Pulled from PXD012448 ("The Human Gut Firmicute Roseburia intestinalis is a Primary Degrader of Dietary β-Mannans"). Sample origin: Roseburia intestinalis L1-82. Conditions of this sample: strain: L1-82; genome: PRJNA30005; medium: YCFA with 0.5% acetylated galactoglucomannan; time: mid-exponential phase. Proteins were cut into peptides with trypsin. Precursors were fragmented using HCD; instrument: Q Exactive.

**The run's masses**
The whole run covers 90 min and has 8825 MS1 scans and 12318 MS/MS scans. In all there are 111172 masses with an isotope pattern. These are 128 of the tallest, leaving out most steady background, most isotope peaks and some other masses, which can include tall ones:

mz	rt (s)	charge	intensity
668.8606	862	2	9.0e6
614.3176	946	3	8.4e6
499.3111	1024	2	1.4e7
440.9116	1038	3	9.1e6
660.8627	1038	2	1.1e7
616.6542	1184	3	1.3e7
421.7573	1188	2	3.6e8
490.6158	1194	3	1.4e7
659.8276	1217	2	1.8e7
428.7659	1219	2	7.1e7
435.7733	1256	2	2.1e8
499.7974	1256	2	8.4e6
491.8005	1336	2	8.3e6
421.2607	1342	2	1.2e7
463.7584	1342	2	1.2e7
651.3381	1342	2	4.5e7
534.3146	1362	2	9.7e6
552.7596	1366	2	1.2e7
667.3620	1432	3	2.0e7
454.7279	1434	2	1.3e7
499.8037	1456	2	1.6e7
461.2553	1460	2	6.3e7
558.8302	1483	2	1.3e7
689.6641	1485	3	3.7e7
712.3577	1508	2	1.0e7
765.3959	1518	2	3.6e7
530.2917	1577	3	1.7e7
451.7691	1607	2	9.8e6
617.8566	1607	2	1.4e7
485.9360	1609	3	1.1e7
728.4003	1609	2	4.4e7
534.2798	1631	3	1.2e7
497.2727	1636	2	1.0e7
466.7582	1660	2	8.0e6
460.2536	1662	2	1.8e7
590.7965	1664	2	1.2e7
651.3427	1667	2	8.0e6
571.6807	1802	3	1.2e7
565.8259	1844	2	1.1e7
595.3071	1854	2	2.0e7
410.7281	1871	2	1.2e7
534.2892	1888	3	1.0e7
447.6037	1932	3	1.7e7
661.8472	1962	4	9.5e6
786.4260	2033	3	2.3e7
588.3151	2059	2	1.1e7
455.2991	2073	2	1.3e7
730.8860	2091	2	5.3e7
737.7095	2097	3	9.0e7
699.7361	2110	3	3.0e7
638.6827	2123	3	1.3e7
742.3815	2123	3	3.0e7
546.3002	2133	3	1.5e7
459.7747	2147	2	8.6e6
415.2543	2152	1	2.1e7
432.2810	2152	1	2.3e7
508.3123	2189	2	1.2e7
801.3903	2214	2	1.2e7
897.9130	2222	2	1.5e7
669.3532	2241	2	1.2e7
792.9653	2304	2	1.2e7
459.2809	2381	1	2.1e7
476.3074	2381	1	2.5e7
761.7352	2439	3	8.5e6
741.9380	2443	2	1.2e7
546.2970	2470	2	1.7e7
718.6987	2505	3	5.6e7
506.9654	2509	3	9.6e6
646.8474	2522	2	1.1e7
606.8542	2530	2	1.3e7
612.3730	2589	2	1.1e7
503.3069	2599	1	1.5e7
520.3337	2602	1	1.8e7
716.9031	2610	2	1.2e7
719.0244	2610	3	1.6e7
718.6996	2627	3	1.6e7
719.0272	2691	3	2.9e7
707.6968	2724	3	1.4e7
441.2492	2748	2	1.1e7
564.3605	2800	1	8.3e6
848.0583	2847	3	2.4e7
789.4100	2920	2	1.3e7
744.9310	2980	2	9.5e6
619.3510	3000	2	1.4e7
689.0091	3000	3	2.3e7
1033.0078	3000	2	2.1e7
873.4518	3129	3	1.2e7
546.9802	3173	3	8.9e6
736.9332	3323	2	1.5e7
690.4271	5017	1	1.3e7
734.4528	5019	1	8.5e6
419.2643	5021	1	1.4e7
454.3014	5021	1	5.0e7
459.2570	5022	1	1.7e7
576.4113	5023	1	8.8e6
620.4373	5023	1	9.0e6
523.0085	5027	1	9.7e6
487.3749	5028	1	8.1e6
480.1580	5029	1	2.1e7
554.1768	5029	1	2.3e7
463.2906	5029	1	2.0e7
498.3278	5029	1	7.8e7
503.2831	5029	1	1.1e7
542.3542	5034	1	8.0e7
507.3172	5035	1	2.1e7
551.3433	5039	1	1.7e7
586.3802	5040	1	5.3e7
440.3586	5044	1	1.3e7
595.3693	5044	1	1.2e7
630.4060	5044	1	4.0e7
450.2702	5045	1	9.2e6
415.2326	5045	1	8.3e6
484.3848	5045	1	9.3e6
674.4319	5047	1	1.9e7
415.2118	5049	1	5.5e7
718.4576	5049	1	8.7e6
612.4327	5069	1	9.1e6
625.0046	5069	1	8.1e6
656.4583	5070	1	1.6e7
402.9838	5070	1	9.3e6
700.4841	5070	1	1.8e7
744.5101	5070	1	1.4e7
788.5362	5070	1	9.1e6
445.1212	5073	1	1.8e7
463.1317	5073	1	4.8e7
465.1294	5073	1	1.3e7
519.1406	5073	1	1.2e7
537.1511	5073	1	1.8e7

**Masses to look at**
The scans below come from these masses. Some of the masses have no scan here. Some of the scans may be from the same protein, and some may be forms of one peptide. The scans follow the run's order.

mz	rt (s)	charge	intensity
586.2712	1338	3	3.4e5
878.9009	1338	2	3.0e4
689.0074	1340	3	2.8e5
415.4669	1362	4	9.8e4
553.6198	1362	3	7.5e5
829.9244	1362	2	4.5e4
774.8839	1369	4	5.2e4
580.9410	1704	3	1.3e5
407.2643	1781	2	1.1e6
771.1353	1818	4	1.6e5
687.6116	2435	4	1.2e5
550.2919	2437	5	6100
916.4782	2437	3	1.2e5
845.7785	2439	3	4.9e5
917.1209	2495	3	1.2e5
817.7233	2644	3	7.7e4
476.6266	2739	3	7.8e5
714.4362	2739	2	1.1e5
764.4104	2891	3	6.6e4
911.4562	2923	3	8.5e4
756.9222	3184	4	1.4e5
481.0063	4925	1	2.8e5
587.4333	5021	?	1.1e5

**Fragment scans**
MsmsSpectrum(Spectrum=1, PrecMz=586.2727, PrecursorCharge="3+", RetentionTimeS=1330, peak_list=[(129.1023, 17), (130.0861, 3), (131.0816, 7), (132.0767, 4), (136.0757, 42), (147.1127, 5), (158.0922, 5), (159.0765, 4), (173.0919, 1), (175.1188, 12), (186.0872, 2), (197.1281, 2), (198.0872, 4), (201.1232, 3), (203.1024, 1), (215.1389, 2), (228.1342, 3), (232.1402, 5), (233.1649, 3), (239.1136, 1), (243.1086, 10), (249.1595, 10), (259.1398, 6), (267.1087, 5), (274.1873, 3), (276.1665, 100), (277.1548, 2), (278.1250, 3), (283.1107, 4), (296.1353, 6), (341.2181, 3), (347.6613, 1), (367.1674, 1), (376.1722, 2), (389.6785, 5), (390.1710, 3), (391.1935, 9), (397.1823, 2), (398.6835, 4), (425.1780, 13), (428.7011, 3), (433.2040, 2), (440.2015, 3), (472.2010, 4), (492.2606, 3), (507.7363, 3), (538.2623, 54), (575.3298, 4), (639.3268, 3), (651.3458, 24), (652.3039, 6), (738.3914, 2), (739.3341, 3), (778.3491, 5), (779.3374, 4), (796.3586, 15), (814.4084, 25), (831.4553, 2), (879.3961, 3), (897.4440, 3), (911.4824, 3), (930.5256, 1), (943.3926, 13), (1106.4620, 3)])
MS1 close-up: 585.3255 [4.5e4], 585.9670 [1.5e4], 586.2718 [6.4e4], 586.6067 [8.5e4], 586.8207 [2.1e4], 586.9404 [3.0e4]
Fragment annotation: 276.1665 -> y2+; 538.2623 -> b5+; 136.0757 -> immonium Y; 814.4084 -> y6+; 651.3458 -> y5+; 796.3586 -> b8+; 943.3926 -> b9+; 425.1780 -> b4+; 175.1188 -> y1+; 249.1595 -> internal-YI-CO; 391.1935 -> y3+; 131.0816 -> a2+; 296.1353 -> b3+; 652.3039 -> b6+; 259.1398 -> y2-NH3+; 158.0922 -> y1-NH3+; 778.3491 -> b8-H2O+; 389.6785 -> b8-H2O++; 267.1087 -> internal-HE; 159.0765 -> b2+; 779.3374 -> b8-NH3+; 472.2010 -> b9++; 398.6835 -> b8++; 228.1342 -> internal-IN; 390.1710 -> b8-NH3++; 1106.4620 -> b10+; 897.4440 -> y7-CH4SO+; 879.3961 -> b9-CH4SO+; 739.3341 -> b7+; 278.1250 -> b3-H2O+; 277.1548 -> internal-YI; 397.1823 -> a4+; 239.1136 -> internal-HE-CO
Rank 1: ASHEINSGM(ox)YIFDTR, 99%
From: Bifunctional protein GlmU (glmU_2, C7G8C7)

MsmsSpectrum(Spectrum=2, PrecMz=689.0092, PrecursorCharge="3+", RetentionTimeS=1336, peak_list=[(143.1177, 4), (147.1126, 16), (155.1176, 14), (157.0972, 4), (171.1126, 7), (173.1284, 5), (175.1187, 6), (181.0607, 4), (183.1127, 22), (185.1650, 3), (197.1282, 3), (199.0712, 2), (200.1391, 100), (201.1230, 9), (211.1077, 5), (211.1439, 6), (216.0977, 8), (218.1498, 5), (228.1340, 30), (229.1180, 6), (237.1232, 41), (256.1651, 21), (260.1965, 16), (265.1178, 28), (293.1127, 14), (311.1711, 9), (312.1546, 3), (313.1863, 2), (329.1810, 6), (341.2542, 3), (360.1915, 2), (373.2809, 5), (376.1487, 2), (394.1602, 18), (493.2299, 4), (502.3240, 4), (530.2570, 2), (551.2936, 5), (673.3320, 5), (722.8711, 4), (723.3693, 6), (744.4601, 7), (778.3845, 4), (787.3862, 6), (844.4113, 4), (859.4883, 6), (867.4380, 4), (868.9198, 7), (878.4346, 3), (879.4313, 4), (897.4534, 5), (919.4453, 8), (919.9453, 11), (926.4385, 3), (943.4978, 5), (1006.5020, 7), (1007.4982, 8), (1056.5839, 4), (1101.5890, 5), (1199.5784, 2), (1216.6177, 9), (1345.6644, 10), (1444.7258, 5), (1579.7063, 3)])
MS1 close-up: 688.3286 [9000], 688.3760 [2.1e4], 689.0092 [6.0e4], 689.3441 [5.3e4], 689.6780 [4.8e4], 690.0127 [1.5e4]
Fragment annotation: 200.1391 -> a2+; 237.1232 -> internal-TY-CO; 228.1340 -> b2+; 265.1178 -> internal-TY; 394.1602 -> internal-TYE; 147.1126 -> y1+; 260.1965 -> y2+; 293.1127 -> internal-YE; 919.9453 -> y15++ 13C; 1345.6644 -> y11+; 311.1711 -> b3-H2O+; 201.1230 -> internal-EV-CO; 1216.6177 -> y10+; 919.4453 -> y15++; 868.9198 -> y14++; 744.4601 -> y6+; 329.1810 -> b3+; 859.4883 -> y7+; 787.3862 -> y13++; 229.1180 -> internal-EV; 1444.7258 -> y12+; 373.2809 -> y3+; 211.1077 -> b2-NH3+; 1101.5890 -> y9+; 673.3320 -> y11++; 551.2936 -> y9++; 502.3240 -> y4+; 493.2299 -> internal-TYEV; 778.3845 -> y13-H2O++; 722.8711 -> y12++; 312.1546 -> b3-NH3+; 376.1487 -> internal-TYE-H2O; 1199.5784 -> y10-NH3+
Rank 1: NITYEVEDNQDNKEILK, 99%
From: Lipopolysaccharide export system ATP-binding protein LptB (lptB_1, C7GG34)

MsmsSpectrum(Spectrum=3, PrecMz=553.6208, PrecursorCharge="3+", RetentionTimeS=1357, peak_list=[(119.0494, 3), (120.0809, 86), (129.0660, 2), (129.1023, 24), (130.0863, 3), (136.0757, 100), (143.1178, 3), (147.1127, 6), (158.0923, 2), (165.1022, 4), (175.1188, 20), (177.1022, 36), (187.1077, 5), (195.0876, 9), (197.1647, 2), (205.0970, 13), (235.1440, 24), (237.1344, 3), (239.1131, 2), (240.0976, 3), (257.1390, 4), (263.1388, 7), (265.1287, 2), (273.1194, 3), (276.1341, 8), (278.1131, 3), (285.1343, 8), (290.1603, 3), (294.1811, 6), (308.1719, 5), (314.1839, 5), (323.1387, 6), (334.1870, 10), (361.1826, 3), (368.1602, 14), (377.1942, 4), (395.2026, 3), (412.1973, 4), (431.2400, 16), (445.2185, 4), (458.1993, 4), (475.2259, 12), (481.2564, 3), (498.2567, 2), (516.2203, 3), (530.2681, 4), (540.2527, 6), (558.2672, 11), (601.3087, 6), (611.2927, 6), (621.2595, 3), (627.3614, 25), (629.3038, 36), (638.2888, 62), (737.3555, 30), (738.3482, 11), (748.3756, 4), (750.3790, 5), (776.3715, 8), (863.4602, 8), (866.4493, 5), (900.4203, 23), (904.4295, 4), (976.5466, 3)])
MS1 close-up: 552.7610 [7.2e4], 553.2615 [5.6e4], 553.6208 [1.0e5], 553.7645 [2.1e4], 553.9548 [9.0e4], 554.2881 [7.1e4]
Fragment annotation: 136.0757 -> immonium Y; 120.0809 -> immonium F; 629.3038 -> b6+; 627.3614 -> y5+; 129.1023 -> y1-H2O+; 431.2400 -> y3+; 558.2672 -> b5+; 334.1870 -> internal-PVH; 195.0876 -> b2+; 776.3715 -> b7+; 285.1343 -> internal-HF; 276.1341 -> internal-FQ; 147.1127 -> y1+; 294.1811 -> y2+; 601.3087 -> a6+; 540.2527 -> b5-H2O+; 611.2927 -> b6-H2O+; 308.1719 -> b3+; 866.4493 -> y7-NH3+; 314.1839 -> y5++; 748.3756 -> a7+; 904.4295 -> b8+; 377.1942 -> b4-H2O+; 257.1390 -> internal-HF-CO; 530.2681 -> a5+; 395.2026 -> b4+; 130.0863 -> y1-NH3+; 237.1344 -> internal-VH; 481.2564 -> internal-PVHF; 290.1603 -> b3-H2O+
Rank 1: HGISYAFQQPVHFK, 99%
From: Lipopolysaccharide export system ATP-binding protein LptB (lptB_1, C7GG34)
Probable co-eluting peptide: GFYVYNADR/2 at m/z 552.76, with 175.1188 -> y1+; 205.0970 -> b2+; 361.1826 -> y3+; 368.1602 -> b3+; 475.2259 -> y4+; 638.2888 -> y5+; 737.3555 -> y6+; 900.4203 -> y7+

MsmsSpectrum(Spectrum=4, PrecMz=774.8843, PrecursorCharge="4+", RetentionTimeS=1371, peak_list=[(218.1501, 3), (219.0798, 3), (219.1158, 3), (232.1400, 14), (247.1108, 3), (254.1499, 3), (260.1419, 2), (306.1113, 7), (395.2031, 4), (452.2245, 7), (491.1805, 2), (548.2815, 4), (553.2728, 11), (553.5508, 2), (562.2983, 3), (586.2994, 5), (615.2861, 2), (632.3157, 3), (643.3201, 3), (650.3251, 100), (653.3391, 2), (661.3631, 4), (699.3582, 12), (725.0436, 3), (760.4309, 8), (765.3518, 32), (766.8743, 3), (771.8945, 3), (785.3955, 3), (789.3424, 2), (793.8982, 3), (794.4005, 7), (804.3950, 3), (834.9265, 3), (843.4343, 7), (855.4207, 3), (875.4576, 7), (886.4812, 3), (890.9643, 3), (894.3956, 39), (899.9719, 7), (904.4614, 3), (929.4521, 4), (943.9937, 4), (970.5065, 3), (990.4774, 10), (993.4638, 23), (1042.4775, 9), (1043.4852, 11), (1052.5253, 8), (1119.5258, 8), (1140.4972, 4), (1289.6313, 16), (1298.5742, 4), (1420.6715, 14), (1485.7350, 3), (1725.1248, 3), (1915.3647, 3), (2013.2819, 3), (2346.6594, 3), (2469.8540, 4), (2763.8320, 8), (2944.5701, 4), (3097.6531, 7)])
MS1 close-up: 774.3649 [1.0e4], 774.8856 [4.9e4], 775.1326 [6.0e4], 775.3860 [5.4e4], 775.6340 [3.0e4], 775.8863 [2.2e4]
Fragment annotation: 650.3251 -> y6+; 894.3956 -> y8+; 765.3518 -> y7+; 993.4638 -> y9+; 232.1400 -> y2+; 699.3582 -> b5+; 1043.4852 -> b8+; 553.2728 -> y5+; 1052.5253 -> b18++; 899.9719 -> b15++; 843.4343 -> b14++; 306.1113 -> internal-SAM(ox); 452.2245 -> y4+; 586.2994 -> b9++; 395.2031 -> y3+; 929.4521 -> b7+; 1298.5742 -> y12+; 1140.4972 -> y10+; 834.9265 -> b14-NH3++; 793.8982 -> b13++; 219.0798 -> internal-AM(ox); 643.3201 -> b10++; 1485.7350 -> b12+; 562.2983 -> b4+; 219.1158 -> internal-M(ox)V-CO; 632.3157 -> y6-H2O+; 247.1108 -> internal-M(ox)V; 890.9643 -> b15-H2O++; 491.1805 -> internal-M(ox)VED
Rank 1: LREYHTENKNTVTVLSAM(ox)VEDPTGYGR, 99%
From: Bifunctional protein GlmU (glmU_2, C7G8C7)

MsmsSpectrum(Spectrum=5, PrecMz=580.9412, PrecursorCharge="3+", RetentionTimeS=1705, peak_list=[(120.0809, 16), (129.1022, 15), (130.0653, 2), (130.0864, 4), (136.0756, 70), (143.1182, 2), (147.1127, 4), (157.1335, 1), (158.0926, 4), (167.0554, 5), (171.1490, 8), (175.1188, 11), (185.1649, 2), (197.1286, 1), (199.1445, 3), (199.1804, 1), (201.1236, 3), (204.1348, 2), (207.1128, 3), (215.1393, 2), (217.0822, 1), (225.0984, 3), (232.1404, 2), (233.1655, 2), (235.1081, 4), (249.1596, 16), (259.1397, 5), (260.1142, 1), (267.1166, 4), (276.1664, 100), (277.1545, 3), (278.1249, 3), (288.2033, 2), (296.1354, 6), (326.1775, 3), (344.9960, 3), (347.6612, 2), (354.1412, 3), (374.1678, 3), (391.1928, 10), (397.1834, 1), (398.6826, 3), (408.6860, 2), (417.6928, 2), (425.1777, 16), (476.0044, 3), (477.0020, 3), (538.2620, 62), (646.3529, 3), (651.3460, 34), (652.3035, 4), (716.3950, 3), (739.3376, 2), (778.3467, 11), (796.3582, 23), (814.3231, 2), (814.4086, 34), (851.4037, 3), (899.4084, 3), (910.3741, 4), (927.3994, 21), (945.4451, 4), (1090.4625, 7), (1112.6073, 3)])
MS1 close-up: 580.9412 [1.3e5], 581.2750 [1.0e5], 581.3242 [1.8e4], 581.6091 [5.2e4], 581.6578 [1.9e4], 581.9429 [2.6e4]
Against scan 1, the neutral mass is about 15.99 Da lighter. Recurring here: that scan's b7+, b8+, b8++, y1+, y2+, y3+, y5+ and y6+. Moved by the same mass: scan 1's b9+ to 927.3994, b10+ to 1090.4625.
Fragment annotation: 276.1664 -> y2+; 136.0756 -> immonium Y; 538.2620 -> b5+; 814.4086 -> y6+; 651.3460 -> y5+; 796.3582 -> b8+; 927.3994 -> b9+; 249.1596 -> internal-YI-CO; 425.1777 -> b4+; 120.0809 -> immonium F; 175.1188 -> y1+; 778.3467 -> b8-H2O+; 391.1928 -> y3+; 1090.4625 -> b10+; 296.1354 -> b3+; 259.1397 -> y2-NH3+; 652.3035 -> b6+; 945.4451 -> y7+; 910.3741 -> b9-NH3+; 158.0926 -> y1-NH3+; 278.1249 -> b3-H2O+; 374.1678 -> y3-NH3+; 354.1412 -> internal-SHE; 398.6826 -> b8++; 326.1775 -> y5++; 899.4084 -> a9+; 277.1545 -> internal-YI; 225.0984 -> internal-SH; 739.3376 -> b7+; 397.1834 -> a4+; 217.0822 -> internal-DT
Rank 1: ASHEINSGMYIFDTR, 99%
From: Bifunctional protein GlmU (glmU_2, C7G8C7)

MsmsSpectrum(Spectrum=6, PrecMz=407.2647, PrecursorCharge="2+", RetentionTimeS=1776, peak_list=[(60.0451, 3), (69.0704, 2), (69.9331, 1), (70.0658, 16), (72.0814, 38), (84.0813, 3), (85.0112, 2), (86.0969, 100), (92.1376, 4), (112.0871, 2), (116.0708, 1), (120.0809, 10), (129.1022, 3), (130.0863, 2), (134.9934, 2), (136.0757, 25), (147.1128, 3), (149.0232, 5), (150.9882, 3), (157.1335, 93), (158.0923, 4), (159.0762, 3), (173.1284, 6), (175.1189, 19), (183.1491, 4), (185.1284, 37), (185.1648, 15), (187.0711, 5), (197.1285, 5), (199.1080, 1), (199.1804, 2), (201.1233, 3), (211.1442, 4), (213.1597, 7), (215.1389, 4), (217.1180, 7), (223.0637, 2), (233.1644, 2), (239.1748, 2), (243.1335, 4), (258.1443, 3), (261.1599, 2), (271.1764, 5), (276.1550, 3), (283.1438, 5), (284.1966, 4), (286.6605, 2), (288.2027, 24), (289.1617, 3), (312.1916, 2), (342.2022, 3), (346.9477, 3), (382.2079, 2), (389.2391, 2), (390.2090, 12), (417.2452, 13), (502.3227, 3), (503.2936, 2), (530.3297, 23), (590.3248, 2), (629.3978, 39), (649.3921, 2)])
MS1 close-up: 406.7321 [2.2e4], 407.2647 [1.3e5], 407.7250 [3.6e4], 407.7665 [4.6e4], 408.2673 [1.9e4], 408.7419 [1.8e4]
Fragment annotation: 86.0969 -> immonium L/I; 157.1335 -> a2+; 629.3978 -> y5+; 72.0814 -> immonium V; 185.1284 -> b2+; 288.2027 -> y2+; 530.3297 -> y4+; 175.1189 -> y1+; 185.1648 -> internal-IV-CO; 417.2452 -> y3+; 213.1597 -> internal-IV; 271.1764 -> y2-NH3+; 215.1389 -> internal-LE-CO; 158.0923 -> y1-NH3+; 243.1335 -> internal-LE; 284.1966 -> b3+; 342.2022 -> internal-VLE; 112.0871 -> immonium R-NH3
Rank 1: AIVLELR, 98%
From: RNA-binding protein KhpA (khpA, C7GEV5)

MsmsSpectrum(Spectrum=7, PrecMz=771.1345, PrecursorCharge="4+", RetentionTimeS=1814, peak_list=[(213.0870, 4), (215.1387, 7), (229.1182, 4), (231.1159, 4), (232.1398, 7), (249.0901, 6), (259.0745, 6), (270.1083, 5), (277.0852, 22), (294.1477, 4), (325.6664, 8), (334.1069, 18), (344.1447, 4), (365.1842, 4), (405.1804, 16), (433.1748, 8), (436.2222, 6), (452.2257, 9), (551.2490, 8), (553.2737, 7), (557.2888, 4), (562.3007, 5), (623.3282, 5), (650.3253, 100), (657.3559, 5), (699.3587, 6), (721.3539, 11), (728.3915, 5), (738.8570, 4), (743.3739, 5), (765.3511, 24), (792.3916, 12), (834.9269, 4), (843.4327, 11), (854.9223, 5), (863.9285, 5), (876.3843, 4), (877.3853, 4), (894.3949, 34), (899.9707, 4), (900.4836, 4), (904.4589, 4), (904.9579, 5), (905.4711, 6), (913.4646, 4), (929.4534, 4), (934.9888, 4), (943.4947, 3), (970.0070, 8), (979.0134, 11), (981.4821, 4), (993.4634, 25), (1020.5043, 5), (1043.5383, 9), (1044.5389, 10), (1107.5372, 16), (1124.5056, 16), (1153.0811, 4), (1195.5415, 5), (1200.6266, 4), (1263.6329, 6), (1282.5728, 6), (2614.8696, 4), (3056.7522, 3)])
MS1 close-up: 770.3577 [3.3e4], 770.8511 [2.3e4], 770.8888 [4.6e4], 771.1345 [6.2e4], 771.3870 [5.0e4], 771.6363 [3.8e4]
Fragment annotation: 650.3253 -> y6+; 894.3949 -> y8+; 993.4634 -> y9+; 765.3511 -> y7+; 1124.5056 -> y10+; 843.4327 -> b14++; 979.0134 -> b17++; 1044.5389 -> b18++; 452.2257 -> y4+; 325.6664 -> y6++; 970.0070 -> b17-H2O++; 553.2737 -> y5+; 232.1398 -> y2+; 699.3587 -> b5+; 1282.5728 -> y12+; 1195.5415 -> y11+; 743.3739 -> b12++; 562.3007 -> b4+; 344.1447 -> internal-VED; 229.1182 -> internal-VE; 934.9888 -> b16-NH3++; 929.4534 -> b7+; 231.1159 -> internal-MV; 834.9269 -> b14-NH3++; 877.3853 -> y8-H2O+ 13C; 899.9707 -> b15++; 738.8570 -> y14-H2O++; 213.0870 -> internal-DP; 876.3843 -> y8-H2O+; 943.4947 -> b16++
Rank 1: LREYHTENKNTVTVLSAMVEDPTGYGR as its M+1 isotope, 99%
From: Bifunctional protein GlmU (glmU_2, C7G8C7)

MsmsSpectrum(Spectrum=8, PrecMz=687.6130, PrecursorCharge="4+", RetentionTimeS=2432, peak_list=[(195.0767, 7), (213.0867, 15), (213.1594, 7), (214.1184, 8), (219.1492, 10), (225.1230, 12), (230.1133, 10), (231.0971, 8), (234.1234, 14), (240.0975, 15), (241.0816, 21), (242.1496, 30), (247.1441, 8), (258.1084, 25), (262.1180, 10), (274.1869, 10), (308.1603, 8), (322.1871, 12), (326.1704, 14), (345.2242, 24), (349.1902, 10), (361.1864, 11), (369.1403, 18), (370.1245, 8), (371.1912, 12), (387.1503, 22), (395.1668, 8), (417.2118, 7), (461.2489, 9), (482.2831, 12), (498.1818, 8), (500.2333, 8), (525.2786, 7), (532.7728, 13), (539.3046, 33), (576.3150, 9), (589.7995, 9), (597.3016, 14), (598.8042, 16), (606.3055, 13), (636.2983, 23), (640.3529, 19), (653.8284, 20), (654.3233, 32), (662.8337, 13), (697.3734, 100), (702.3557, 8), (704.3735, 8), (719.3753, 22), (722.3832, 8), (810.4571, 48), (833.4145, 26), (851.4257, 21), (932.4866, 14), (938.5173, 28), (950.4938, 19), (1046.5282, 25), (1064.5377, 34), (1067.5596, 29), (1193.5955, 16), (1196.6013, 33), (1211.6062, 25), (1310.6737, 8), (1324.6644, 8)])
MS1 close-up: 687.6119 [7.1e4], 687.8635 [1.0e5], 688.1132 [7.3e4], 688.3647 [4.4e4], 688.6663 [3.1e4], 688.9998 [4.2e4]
Fragment annotation: 697.3734 -> y7+; 810.4571 -> y8+; 1064.5377 -> b9+; 539.3046 -> y5+; 1196.6013 -> y11+; 654.3233 -> y12-NH3++; 242.1496 -> internal-LQ; 1067.5596 -> y10+; 938.5173 -> y9+; 833.4145 -> b7-H2O+; 258.1084 -> internal-QE; 1046.5282 -> b9-H2O+; 1211.6062 -> b10+; 345.2242 -> y3+; 719.3753 -> y13++; 387.1503 -> internal-QEE; 851.4257 -> b7+; 653.8284 -> y12-H2O++; 950.4938 -> b8+; 640.3529 -> y6+; 369.1403 -> internal-QEE-H2O; 1193.5955 -> b10-H2O+; 598.8042 -> y11++; 213.0867 -> b2-H2O+; 240.0975 -> internal-QE-H2O; 597.3016 -> b10-H2O++; 326.1704 -> b3-H2O+; 932.4866 -> b8-H2O+; 234.1234 -> internal-NF-CO; 532.7728 -> b9++; 606.3055 -> b10++; 662.8337 -> y12++; 482.2831 -> y4+; 371.1912 -> internal-LQE; 361.1864 -> internal-VNF; 219.1492 -> internal-FV-CO; 262.1180 -> internal-NF; 274.1869 -> y2+; 230.1133 -> internal-QE-CO; 349.1902 -> y7++; 576.3150 -> b5-H2O+; 461.2489 -> y9-NH3++; 589.7995 -> y11-H2O++; 722.3832 -> b6+; 231.0971 -> b2+; 704.3735 -> b6-H2O+; 214.1184 -> internal-VN; 395.1668 -> internal-HQE; 500.2333 -> internal-LQEE; 1310.6737 -> b11+; 1324.6644 -> y12+; 247.1441 -> internal-FV; 525.2786 -> y10-H2O++; 417.2118 -> b7-H2O++; 213.1594 -> internal-VL
Rank 1: ETILHQEVNFVLQEEQLGTGHAVR, 99%
From: Bifunctional protein GlmU (glmU_2, C7G8C7)

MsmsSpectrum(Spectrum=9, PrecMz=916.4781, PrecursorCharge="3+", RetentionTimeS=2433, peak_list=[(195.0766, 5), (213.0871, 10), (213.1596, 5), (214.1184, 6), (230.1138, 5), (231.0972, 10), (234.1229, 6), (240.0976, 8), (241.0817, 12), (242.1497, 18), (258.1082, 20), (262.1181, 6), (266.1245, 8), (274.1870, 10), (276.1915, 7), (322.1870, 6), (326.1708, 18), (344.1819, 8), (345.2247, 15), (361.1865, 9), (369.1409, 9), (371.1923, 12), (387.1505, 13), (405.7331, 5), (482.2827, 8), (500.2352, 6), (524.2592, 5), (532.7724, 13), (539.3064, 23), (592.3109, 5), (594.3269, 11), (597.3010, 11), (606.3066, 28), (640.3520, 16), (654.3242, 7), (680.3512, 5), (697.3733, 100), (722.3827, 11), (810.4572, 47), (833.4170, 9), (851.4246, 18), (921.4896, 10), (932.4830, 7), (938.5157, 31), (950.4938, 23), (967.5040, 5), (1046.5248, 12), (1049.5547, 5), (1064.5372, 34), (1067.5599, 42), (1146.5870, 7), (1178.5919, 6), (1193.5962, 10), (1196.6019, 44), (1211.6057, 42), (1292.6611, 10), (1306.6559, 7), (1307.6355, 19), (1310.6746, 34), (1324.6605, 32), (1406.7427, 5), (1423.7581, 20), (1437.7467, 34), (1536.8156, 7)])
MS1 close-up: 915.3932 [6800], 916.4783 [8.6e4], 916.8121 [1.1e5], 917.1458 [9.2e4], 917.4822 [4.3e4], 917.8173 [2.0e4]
The same neutral mass as scan 8, in a different charge state and at about the same time. Recurring here: scan 8's y5+, y6+, y7+, y8+, y9+, y10+, y11+ and y12+.
Fragment annotation: 697.3733 -> y7+; 810.4572 -> y8+; 1196.6019 -> y11+; 1067.5599 -> y10+; 1211.6057 -> b10+; 1437.7467 -> y13+; 1064.5372 -> b9+; 1310.6746 -> b11+; 1324.6605 -> y12+; 938.5157 -> y9+; 606.3066 -> b10++; 950.4938 -> b8+; 539.3064 -> y5+; 258.1082 -> internal-QE; 1423.7581 -> b12+; 1307.6355 -> y12-NH3+; 326.1708 -> b3-H2O+; 242.1497 -> internal-LQ; 851.4246 -> b7+; 640.3520 -> y6+; 345.2247 -> y3+; 387.1505 -> internal-QEE; 532.7724 -> b9++; 1046.5248 -> b9-H2O+; 371.1923 -> internal-LQE; 597.3010 -> b10-H2O++; 722.3827 -> b6+; 594.3269 -> b5+; 1292.6611 -> b11-H2O+; 213.0871 -> b2-H2O+; 274.1870 -> y2+; 921.4896 -> y9-NH3+; 1193.5962 -> b10-H2O+; 231.0972 -> b2+; 833.4170 -> b7-H2O+; 361.1865 -> internal-VNF; 369.1409 -> internal-QEE-H2O; 266.1245 -> internal-HQ; 482.2827 -> y4+; 240.0976 -> internal-QE-H2O; 344.1819 -> b3+; 654.3242 -> y12-NH3++; 1536.8156 -> y14+; 932.4830 -> b8-H2O+; 1306.6559 -> y12-H2O+; 1178.5919 -> y11-H2O+; 214.1184 -> internal-VN; 500.2352 -> internal-LQEE; 262.1181 -> internal-NF; 234.1229 -> internal-NF-CO; 213.1596 -> internal-VL; 1049.5547 -> y10-H2O+; 524.2592 -> b9-NH3++; 405.7331 -> y8++; 230.1138 -> internal-QE-CO; 1406.7427 -> b12-NH3+; 680.3512 -> y7-NH3+
Rank 1: ETILHQEVNFVLQEEQLGTGHAVR, 99%
From: Bifunctional protein GlmU (glmU_2, C7G8C7)

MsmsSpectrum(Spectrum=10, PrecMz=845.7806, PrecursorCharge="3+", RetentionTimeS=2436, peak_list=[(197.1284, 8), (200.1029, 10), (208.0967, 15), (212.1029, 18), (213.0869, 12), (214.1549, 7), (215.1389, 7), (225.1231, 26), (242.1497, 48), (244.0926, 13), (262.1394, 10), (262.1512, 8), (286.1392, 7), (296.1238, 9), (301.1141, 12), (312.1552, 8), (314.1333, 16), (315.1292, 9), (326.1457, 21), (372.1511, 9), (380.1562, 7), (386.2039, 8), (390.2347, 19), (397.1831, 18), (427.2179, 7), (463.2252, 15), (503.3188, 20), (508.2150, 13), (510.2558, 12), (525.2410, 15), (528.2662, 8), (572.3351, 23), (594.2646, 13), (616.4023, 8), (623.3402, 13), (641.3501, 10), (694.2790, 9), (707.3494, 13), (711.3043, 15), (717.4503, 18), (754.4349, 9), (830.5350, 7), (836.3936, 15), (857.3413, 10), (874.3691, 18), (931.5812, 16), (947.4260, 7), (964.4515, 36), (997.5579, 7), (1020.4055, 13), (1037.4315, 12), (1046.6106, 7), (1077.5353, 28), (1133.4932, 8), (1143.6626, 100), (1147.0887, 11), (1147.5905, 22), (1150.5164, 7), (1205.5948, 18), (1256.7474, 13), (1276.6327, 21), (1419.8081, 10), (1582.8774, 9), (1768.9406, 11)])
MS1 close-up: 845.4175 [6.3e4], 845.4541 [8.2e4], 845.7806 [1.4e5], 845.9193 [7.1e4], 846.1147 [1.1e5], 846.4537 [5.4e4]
Fragment annotation: 1143.6626 -> y10+; 242.1497 -> b2+; 225.1231 -> b2-NH3+; 572.3351 -> y10++; 1147.5905 -> y20++ 13C; 326.1457 -> internal-PNN; 503.3188 -> y4+; 390.2347 -> y3+; 717.4503 -> y6+; 397.1831 -> internal-PNNA; 931.5812 -> y8+; 314.1333 -> internal-PDT; 525.2410 -> internal-PNNAQ; 1256.7474 -> y11+; 1768.9406 -> y15+; 1147.0887 -> y20++; 262.1394 -> y2+; 641.3501 -> internal-PDTLTI; 1419.8081 -> y12+; 315.1292 -> internal-QGE; 296.1238 -> internal-PDT-H2O; 1582.8774 -> y13+; 616.4023 -> y5+; 528.2662 -> internal-PDTLT; 214.1549 -> a2+; 1046.6106 -> y9+; 427.2179 -> internal-LPDT; 830.5350 -> y7+
Rank 1: IQPNNAQGEYYLPDTLTIIKDK as its M+1 isotope, 95%
From: Bifunctional protein GlmU (glmU_2, C7G8C7)

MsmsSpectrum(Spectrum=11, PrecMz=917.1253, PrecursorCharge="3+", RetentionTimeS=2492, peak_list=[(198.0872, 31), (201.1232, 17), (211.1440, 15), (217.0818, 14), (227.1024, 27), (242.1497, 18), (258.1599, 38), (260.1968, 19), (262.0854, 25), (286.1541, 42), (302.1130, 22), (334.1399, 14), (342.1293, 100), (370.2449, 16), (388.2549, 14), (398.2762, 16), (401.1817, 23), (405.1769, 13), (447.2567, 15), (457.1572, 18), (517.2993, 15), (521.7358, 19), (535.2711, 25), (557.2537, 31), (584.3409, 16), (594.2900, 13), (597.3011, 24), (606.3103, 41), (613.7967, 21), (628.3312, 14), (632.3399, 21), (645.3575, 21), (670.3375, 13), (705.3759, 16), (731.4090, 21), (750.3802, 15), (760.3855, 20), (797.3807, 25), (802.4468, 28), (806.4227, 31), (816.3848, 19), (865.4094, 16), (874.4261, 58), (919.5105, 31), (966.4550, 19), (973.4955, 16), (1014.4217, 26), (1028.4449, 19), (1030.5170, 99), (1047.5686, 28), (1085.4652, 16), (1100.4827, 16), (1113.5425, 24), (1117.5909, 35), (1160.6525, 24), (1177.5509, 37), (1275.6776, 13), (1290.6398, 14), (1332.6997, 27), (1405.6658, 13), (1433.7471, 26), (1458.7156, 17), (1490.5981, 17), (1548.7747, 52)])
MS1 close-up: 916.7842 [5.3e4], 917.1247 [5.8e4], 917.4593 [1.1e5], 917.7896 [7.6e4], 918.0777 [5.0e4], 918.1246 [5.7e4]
Fragment annotation: 342.1293 -> internal-DPE; 1030.5170 -> y9+; 874.4261 -> y7+; 1177.5509 -> y10+; 1117.5909 -> b11+; 802.4468 -> b8+; 645.3575 -> y5+; 731.4090 -> b7+; 760.3855 -> y6+; 260.1968 -> y2+; 816.3848 -> y14++; 457.1572 -> internal-DPED; 1458.7156 -> b14+; 973.4955 -> y8+; 398.2762 -> b4+; 584.3409 -> b6+; 370.2449 -> y3-H2O+; 517.2993 -> y4+; 1290.6398 -> y11+; 628.3312 -> y5-NH3+; 334.1399 -> internal-DAF; 388.2549 -> y3+; 405.1769 -> internal-DAFA; 1405.6658 -> y12+
Rank 1: GLKVDAFALSDPEDIM(ox)GVNDQEQLK as its M+1 isotope, 99%
From: Bifunctional protein GlmU (glmU_2, C7G8C7)

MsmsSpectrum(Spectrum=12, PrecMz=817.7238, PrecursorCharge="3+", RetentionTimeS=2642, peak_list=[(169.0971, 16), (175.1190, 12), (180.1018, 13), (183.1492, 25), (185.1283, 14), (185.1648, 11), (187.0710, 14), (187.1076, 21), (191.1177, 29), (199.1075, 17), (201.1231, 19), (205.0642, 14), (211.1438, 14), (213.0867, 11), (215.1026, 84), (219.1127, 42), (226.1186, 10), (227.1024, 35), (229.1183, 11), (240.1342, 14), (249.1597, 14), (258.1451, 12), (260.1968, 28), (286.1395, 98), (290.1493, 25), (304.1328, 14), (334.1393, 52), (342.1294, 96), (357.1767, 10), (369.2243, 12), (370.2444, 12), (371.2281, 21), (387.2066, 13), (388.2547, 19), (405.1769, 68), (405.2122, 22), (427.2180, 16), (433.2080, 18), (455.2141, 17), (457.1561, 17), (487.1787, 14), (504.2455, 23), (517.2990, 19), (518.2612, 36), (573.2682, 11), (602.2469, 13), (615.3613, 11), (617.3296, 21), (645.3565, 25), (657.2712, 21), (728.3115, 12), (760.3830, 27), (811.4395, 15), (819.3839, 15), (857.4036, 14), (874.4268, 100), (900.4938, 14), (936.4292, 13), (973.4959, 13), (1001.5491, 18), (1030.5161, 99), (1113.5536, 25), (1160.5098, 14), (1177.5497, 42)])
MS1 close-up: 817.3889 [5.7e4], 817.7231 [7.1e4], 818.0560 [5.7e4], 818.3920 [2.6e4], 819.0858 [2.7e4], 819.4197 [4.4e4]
Fragment annotation: 874.4268 -> y7+; 1030.5161 -> y9+; 286.1395 -> b3+; 342.1294 -> internal-DPE; 215.1026 -> b2+; 405.1769 -> internal-DAFA; 334.1393 -> internal-DAF; 219.1127 -> internal-AF; 1177.5497 -> y10+; 227.1024 -> internal-PE; 191.1177 -> internal-AF-CO; 260.1968 -> y2+; 760.3830 -> y6+; 1113.5536 -> y10-CH4SO+; 290.1493 -> internal-AFA; 645.3565 -> y5+; 504.2455 -> b5+; 405.2122 -> a4+; 187.1076 -> a2+; 371.2281 -> y3-NH3+; 617.3296 -> b6+; 517.2990 -> y4+; 388.2547 -> y3+; 201.1231 -> internal-LS; 433.2080 -> b4+; 457.1561 -> internal-DPED; 455.2141 -> internal-PEDI; 199.1075 -> internal-PE-CO; 819.3839 -> b8+; 187.0710 -> internal-DA; 304.1328 -> internal-M(ox)GV; 185.1283 -> internal-AL; 205.0642 -> internal-M(ox)G; 487.1787 -> internal-NDQE; 1160.5098 -> b11+; 857.4036 -> y7-NH3+; 973.4959 -> y8+; 602.2469 -> internal-PEDIM(ox); 258.1451 -> a3+; 370.2444 -> y3-H2O+; 213.0867 -> internal-DP; 229.1183 -> internal-DI
Rank 1: VDAFALSDPEDIM(ox)GVNDQEQLK as its M+1 isotope, 99%
From: Bifunctional protein GlmU (glmU_2, C7G8C7)

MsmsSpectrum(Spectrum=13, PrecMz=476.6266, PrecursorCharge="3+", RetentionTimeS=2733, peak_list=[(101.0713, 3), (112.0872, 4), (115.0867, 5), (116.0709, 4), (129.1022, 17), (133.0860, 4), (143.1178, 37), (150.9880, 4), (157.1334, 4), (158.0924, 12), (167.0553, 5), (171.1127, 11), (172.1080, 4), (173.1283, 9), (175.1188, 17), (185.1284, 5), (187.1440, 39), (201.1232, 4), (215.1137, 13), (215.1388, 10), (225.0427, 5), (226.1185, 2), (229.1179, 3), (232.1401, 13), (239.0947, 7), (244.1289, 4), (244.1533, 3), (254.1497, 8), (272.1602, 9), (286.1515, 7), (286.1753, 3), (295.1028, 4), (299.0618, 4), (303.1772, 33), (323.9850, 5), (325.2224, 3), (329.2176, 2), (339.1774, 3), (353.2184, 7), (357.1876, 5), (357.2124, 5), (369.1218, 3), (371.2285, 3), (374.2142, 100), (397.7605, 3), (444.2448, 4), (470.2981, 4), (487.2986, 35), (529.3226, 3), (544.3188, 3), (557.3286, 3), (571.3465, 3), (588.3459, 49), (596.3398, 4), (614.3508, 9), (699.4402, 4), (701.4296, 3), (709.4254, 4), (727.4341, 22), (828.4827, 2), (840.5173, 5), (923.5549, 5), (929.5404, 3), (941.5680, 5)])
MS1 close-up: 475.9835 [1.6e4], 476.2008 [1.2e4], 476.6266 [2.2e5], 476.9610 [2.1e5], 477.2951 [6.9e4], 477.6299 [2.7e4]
Fragment annotation: 374.2142 -> y4+; 588.3459 -> y6+; 187.1440 -> internal-LT-CO; 143.1178 -> a2+; 487.2986 -> y5+; 303.1772 -> y3+; 727.4341 -> b7+; 175.1188 -> y1+; 215.1137 -> y2-NH3+; 232.1401 -> y2+; 158.0924 -> y1-NH3+; 171.1127 -> b2+; 215.1388 -> internal-LT; 614.3508 -> b6+; 173.1283 -> internal-TV-CO; 272.1602 -> b3+; 254.1497 -> b3-H2O+; 286.1515 -> y3-NH3+; 353.2184 -> b4-H2O+; 357.1876 -> y4-NH3+; 923.5549 -> b9-H2O+; 840.5173 -> b8+; 357.2124 -> internal-KDL; 185.1284 -> internal-IA; 941.5680 -> b9+; 709.4254 -> b7-H2O+; 699.4402 -> a7+; 201.1232 -> internal-TV; 244.1289 -> internal-KD; 112.0872 -> immonium R-NH3; 596.3398 -> b6-H2O+; 444.2448 -> internal-TVKD; 470.2981 -> internal-KDLI; 157.1334 -> internal-IA-CO; 929.5404 -> y9+; 286.1753 -> internal-TIA; 701.4296 -> y7+; 244.1533 -> y5++; 529.3226 -> y10++; 229.1179 -> internal-DL; 371.2285 -> b4+; 329.2176 -> internal-TVK
Rank 1: GLTVKDLITIAAGR, 99%
From: Lipopolysaccharide export system ATP-binding protein LptB (lptB_1, C7GG34)

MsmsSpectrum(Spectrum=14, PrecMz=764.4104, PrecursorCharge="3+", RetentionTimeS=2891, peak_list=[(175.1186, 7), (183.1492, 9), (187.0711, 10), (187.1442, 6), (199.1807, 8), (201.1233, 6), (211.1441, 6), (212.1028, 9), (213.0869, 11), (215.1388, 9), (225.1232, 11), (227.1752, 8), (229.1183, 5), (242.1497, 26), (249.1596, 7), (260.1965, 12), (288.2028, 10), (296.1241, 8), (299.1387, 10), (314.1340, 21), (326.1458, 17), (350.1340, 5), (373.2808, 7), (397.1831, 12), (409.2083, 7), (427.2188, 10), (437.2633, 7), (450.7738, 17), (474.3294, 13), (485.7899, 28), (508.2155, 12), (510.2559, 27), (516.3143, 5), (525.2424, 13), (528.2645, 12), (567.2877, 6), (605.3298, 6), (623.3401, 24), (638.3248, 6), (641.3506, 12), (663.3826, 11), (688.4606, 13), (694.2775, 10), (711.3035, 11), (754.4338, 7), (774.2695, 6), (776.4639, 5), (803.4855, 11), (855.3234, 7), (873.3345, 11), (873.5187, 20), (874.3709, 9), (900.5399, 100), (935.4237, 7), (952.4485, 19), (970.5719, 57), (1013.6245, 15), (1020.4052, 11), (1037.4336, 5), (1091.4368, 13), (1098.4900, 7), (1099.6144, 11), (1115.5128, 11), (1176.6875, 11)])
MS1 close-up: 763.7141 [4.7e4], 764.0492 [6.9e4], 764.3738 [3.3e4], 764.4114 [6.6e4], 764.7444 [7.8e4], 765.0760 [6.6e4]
Fragment annotation: 900.5399 -> y8+; 242.1497 -> b2+; 314.1340 -> internal-PDT; 952.4485 -> b9+; 326.1458 -> internal-PNN; 450.7738 -> y8++; 1013.6245 -> y9+; 474.3294 -> y4+; 525.2424 -> internal-PNNAQ; 688.4606 -> y6+; 260.1965 -> y2+; 641.3506 -> internal-PDTLTI; 528.2645 -> internal-PDTLT; 397.1831 -> internal-PNNA; 1176.6875 -> y10+; 803.4855 -> y7+; 225.1232 -> b2-NH3+; 1115.5128 -> b10+; 427.2188 -> internal-LPDT; 296.1241 -> internal-PDT-H2O; 935.4237 -> b9-NH3+; 1098.4900 -> b10-NH3+; 373.2808 -> y3+; 187.1442 -> y3++; 567.2877 -> b5+; 638.3248 -> b6+; 350.1340 -> internal-GEY
Rank 1: IQPNNAQGEYYLPDTLTIIK, 90%
From: Bifunctional protein GlmU (glmU_2, C7G8C7)

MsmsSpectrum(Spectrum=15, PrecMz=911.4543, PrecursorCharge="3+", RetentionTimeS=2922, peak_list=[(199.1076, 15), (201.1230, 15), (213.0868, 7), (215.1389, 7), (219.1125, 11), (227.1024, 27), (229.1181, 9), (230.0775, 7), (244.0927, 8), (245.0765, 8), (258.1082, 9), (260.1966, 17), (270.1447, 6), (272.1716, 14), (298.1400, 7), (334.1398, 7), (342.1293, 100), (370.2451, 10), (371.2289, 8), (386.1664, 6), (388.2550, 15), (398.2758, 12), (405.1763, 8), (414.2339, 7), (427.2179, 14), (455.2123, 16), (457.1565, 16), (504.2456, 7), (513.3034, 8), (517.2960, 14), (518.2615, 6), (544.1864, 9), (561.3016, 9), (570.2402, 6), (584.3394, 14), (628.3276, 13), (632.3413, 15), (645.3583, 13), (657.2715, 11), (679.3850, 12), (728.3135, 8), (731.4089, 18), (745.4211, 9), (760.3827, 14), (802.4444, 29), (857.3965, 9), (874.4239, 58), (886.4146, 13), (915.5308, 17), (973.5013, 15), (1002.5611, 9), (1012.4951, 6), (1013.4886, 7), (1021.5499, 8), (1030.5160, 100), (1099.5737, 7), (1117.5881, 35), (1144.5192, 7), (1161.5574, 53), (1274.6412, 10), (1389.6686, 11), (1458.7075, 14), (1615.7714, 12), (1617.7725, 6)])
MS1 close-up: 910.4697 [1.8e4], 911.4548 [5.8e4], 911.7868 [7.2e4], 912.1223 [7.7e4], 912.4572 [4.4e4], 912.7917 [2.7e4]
Fragment annotation: 342.1293 -> internal-DPE; 1030.5160 -> y9+; 874.4239 -> y7+; 1161.5574 -> y10+; 1117.5881 -> b11+; 802.4444 -> b8+; 227.1024 -> internal-PE; 731.4089 -> b7+; 260.1966 -> y2+; 915.5308 -> b9+; 455.2123 -> internal-PEDI; 457.1565 -> internal-DPED; 199.1076 -> internal-PE-CO; 388.2550 -> y3+; 973.5013 -> y8+; 201.1230 -> internal-LS; 760.3827 -> y6+; 1458.7075 -> b14+; 584.3394 -> b6+; 517.2960 -> y4+; 645.3583 -> y5+; 628.3276 -> y5-NH3+; 1615.7714 -> y14+; 398.2758 -> b4+; 1389.6686 -> y12+; 219.1125 -> internal-AF; 370.2451 -> y3-H2O+; 1274.6412 -> y11+; 229.1181 -> internal-DI; 258.1082 -> internal-QE; 857.3965 -> y7-NH3+; 1002.5611 -> b10+; 405.1763 -> internal-DAFA; 371.2289 -> y3-NH3+; 513.3034 -> b5+; 244.0927 -> internal-DQ; 245.0765 -> internal-ED; 1013.4886 -> y9-NH3+; 213.0868 -> internal-DP; 334.1398 -> internal-DAF; 1099.5737 -> b11-H2O+; 1144.5192 -> y10-NH3+; 414.2339 -> internal-KVDA; 230.0775 -> internal-ND; 386.1664 -> internal-QEQ
Rank 1: GLKVDAFALSDPEDIMGVNDQEQLK, 99%
From: Bifunctional protein GlmU (glmU_2, C7G8C7)

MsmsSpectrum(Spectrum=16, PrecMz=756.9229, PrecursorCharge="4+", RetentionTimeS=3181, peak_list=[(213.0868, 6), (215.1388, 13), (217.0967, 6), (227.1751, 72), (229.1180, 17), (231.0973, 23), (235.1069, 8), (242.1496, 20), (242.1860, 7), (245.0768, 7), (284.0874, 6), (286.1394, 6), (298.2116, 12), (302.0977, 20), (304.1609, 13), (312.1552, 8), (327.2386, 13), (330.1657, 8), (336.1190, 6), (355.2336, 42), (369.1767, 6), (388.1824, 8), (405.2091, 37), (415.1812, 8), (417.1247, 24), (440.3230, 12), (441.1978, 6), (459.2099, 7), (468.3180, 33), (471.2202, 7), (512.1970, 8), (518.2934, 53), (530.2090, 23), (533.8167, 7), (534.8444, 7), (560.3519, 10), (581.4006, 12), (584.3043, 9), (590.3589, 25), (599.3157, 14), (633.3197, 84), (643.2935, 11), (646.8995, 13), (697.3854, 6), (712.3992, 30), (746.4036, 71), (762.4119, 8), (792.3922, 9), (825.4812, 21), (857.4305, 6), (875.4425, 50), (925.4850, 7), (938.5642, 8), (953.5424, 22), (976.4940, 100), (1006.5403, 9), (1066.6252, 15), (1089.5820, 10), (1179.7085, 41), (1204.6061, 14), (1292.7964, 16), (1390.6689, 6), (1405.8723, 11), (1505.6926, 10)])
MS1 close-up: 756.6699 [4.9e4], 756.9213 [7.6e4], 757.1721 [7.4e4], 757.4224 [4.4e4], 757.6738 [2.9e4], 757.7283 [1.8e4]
Fragment annotation: 976.4940 -> y8+; 633.3197 -> y5+; 227.1751 -> b2+; 746.4036 -> y6+; 518.2934 -> y4+; 875.4425 -> y7+; 355.2336 -> b4+; 1179.7085 -> b12+; 405.2091 -> y3+; 468.3180 -> b5+; 590.3589 -> b12++; 417.1247 -> internal-DGED; 231.0973 -> internal-TE; 242.1496 -> internal-QI; 302.0977 -> internal-DGE; 229.1180 -> internal-LD; 1292.7964 -> b13+; 1204.6061 -> y10+; 304.1609 -> y2+; 646.8995 -> b13++; 215.1388 -> internal-IT; 327.2386 -> a4+; 298.2116 -> b3+; 581.4006 -> b6+; 440.3230 -> a5+; 1405.8723 -> b14+; 1505.6926 -> y13+; 1089.5820 -> y9+; 584.3043 -> internal-PTSGQI; 388.1824 -> y3-NH3+; 330.1657 -> internal-DIT; 415.1812 -> internal-LDGE; 312.1552 -> internal-DIT-H2O; 245.0768 -> internal-ED; 459.2099 -> internal-EDIT; 471.2202 -> internal-PTSGQ; 242.1860 -> internal-IK; 1390.6689 -> y12+; 284.0874 -> internal-DGE-H2O; 286.1394 -> internal-PTS; 213.0868 -> internal-TE-H2O; 857.4305 -> y7-H2O+
Rank 1: IIAGIIKPTSGQIILDGEDITELDITER as its M+1 isotope, 99%
From: Lipopolysaccharide export system ATP-binding protein LptB (lptB_1, C7GG34)

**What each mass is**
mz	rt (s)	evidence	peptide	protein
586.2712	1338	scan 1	ASHEINSGM(ox)YIFDTR	Bifunctional protein GlmU (C7G8C7)
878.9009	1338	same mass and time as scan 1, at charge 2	ASHEINSGM(ox)YIFDTR	Bifunctional protein GlmU (C7G8C7)
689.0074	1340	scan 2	NITYEVEDNQDNKEILK	Lipopolysaccharide export system ATP-binding protein LptB (C7GG34)
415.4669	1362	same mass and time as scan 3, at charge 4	HGISYAFQQPVHFK	Lipopolysaccharide export system ATP-binding protein LptB (C7GG34)
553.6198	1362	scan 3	HGISYAFQQPVHFK	Lipopolysaccharide export system ATP-binding protein LptB (C7GG34)
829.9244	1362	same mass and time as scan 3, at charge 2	HGISYAFQQPVHFK	Lipopolysaccharide export system ATP-binding protein LptB (C7GG34)
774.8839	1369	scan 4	LREYHTENKNTVTVLSAM(ox)VEDPTGYGR	Bifunctional protein GlmU (C7G8C7)
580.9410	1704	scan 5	ASHEINSGMYIFDTR	Bifunctional protein GlmU (C7G8C7)
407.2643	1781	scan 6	AIVLELR	khpA
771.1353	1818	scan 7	LREYHTENKNTVTVLSAMVEDPTGYGR as its M+1 isotope	Bifunctional protein GlmU (C7G8C7)
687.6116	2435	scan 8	ETILHQEVNFVLQEEQLGTGHAVR	Bifunctional protein GlmU (C7G8C7)
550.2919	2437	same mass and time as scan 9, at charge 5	ETILHQEVNFVLQEEQLGTGHAVR	Bifunctional protein GlmU (C7G8C7)
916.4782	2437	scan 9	ETILHQEVNFVLQEEQLGTGHAVR	Bifunctional protein GlmU (C7G8C7)
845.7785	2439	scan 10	IQPNNAQGEYYLPDTLTIIKDK as its M+1 isotope	Bifunctional protein GlmU (C7G8C7)
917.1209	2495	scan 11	GLKVDAFALSDPEDIM(ox)GVNDQEQLK as its M+1 isotope	Bifunctional protein GlmU (C7G8C7)
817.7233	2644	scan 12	VDAFALSDPEDIM(ox)GVNDQEQLK as its M+1 isotope	Bifunctional protein GlmU (C7G8C7)
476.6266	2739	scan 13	GLTVKDLITIAAGR	Lipopolysaccharide export system ATP-binding protein LptB (C7GG34)
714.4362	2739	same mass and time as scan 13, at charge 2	GLTVKDLITIAAGR	Lipopolysaccharide export system ATP-binding protein LptB (C7GG34)
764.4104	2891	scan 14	IQPNNAQGEYYLPDTLTIIK	Bifunctional protein GlmU (C7G8C7)
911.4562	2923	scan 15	GLKVDAFALSDPEDIMGVNDQEQLK	Bifunctional protein GlmU (C7G8C7)
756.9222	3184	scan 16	IIAGIIKPTSGQIILDGEDITELDITER as its M+1 isotope	Lipopolysaccharide export system ATP-binding protein LptB (C7GG34)
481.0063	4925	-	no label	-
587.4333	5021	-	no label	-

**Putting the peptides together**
- Scans 1, 4, 5, 7, 8, 9, 10, 11, 12, 14 and 15: 7 peptides of Bifunctional protein GlmU (glmU_2, C7G8C7). These scans cover residues 62-85, 115-141, 165-179 and 188-234 of its 247 residues.
- Scans 2, 3, 13 and 16: 4 peptides of Lipopolysaccharide export system ATP-binding protein LptB (lptB_1, C7GG34). These scans cover residues 6-22, 49-76 and 79-106 of its 240 residues.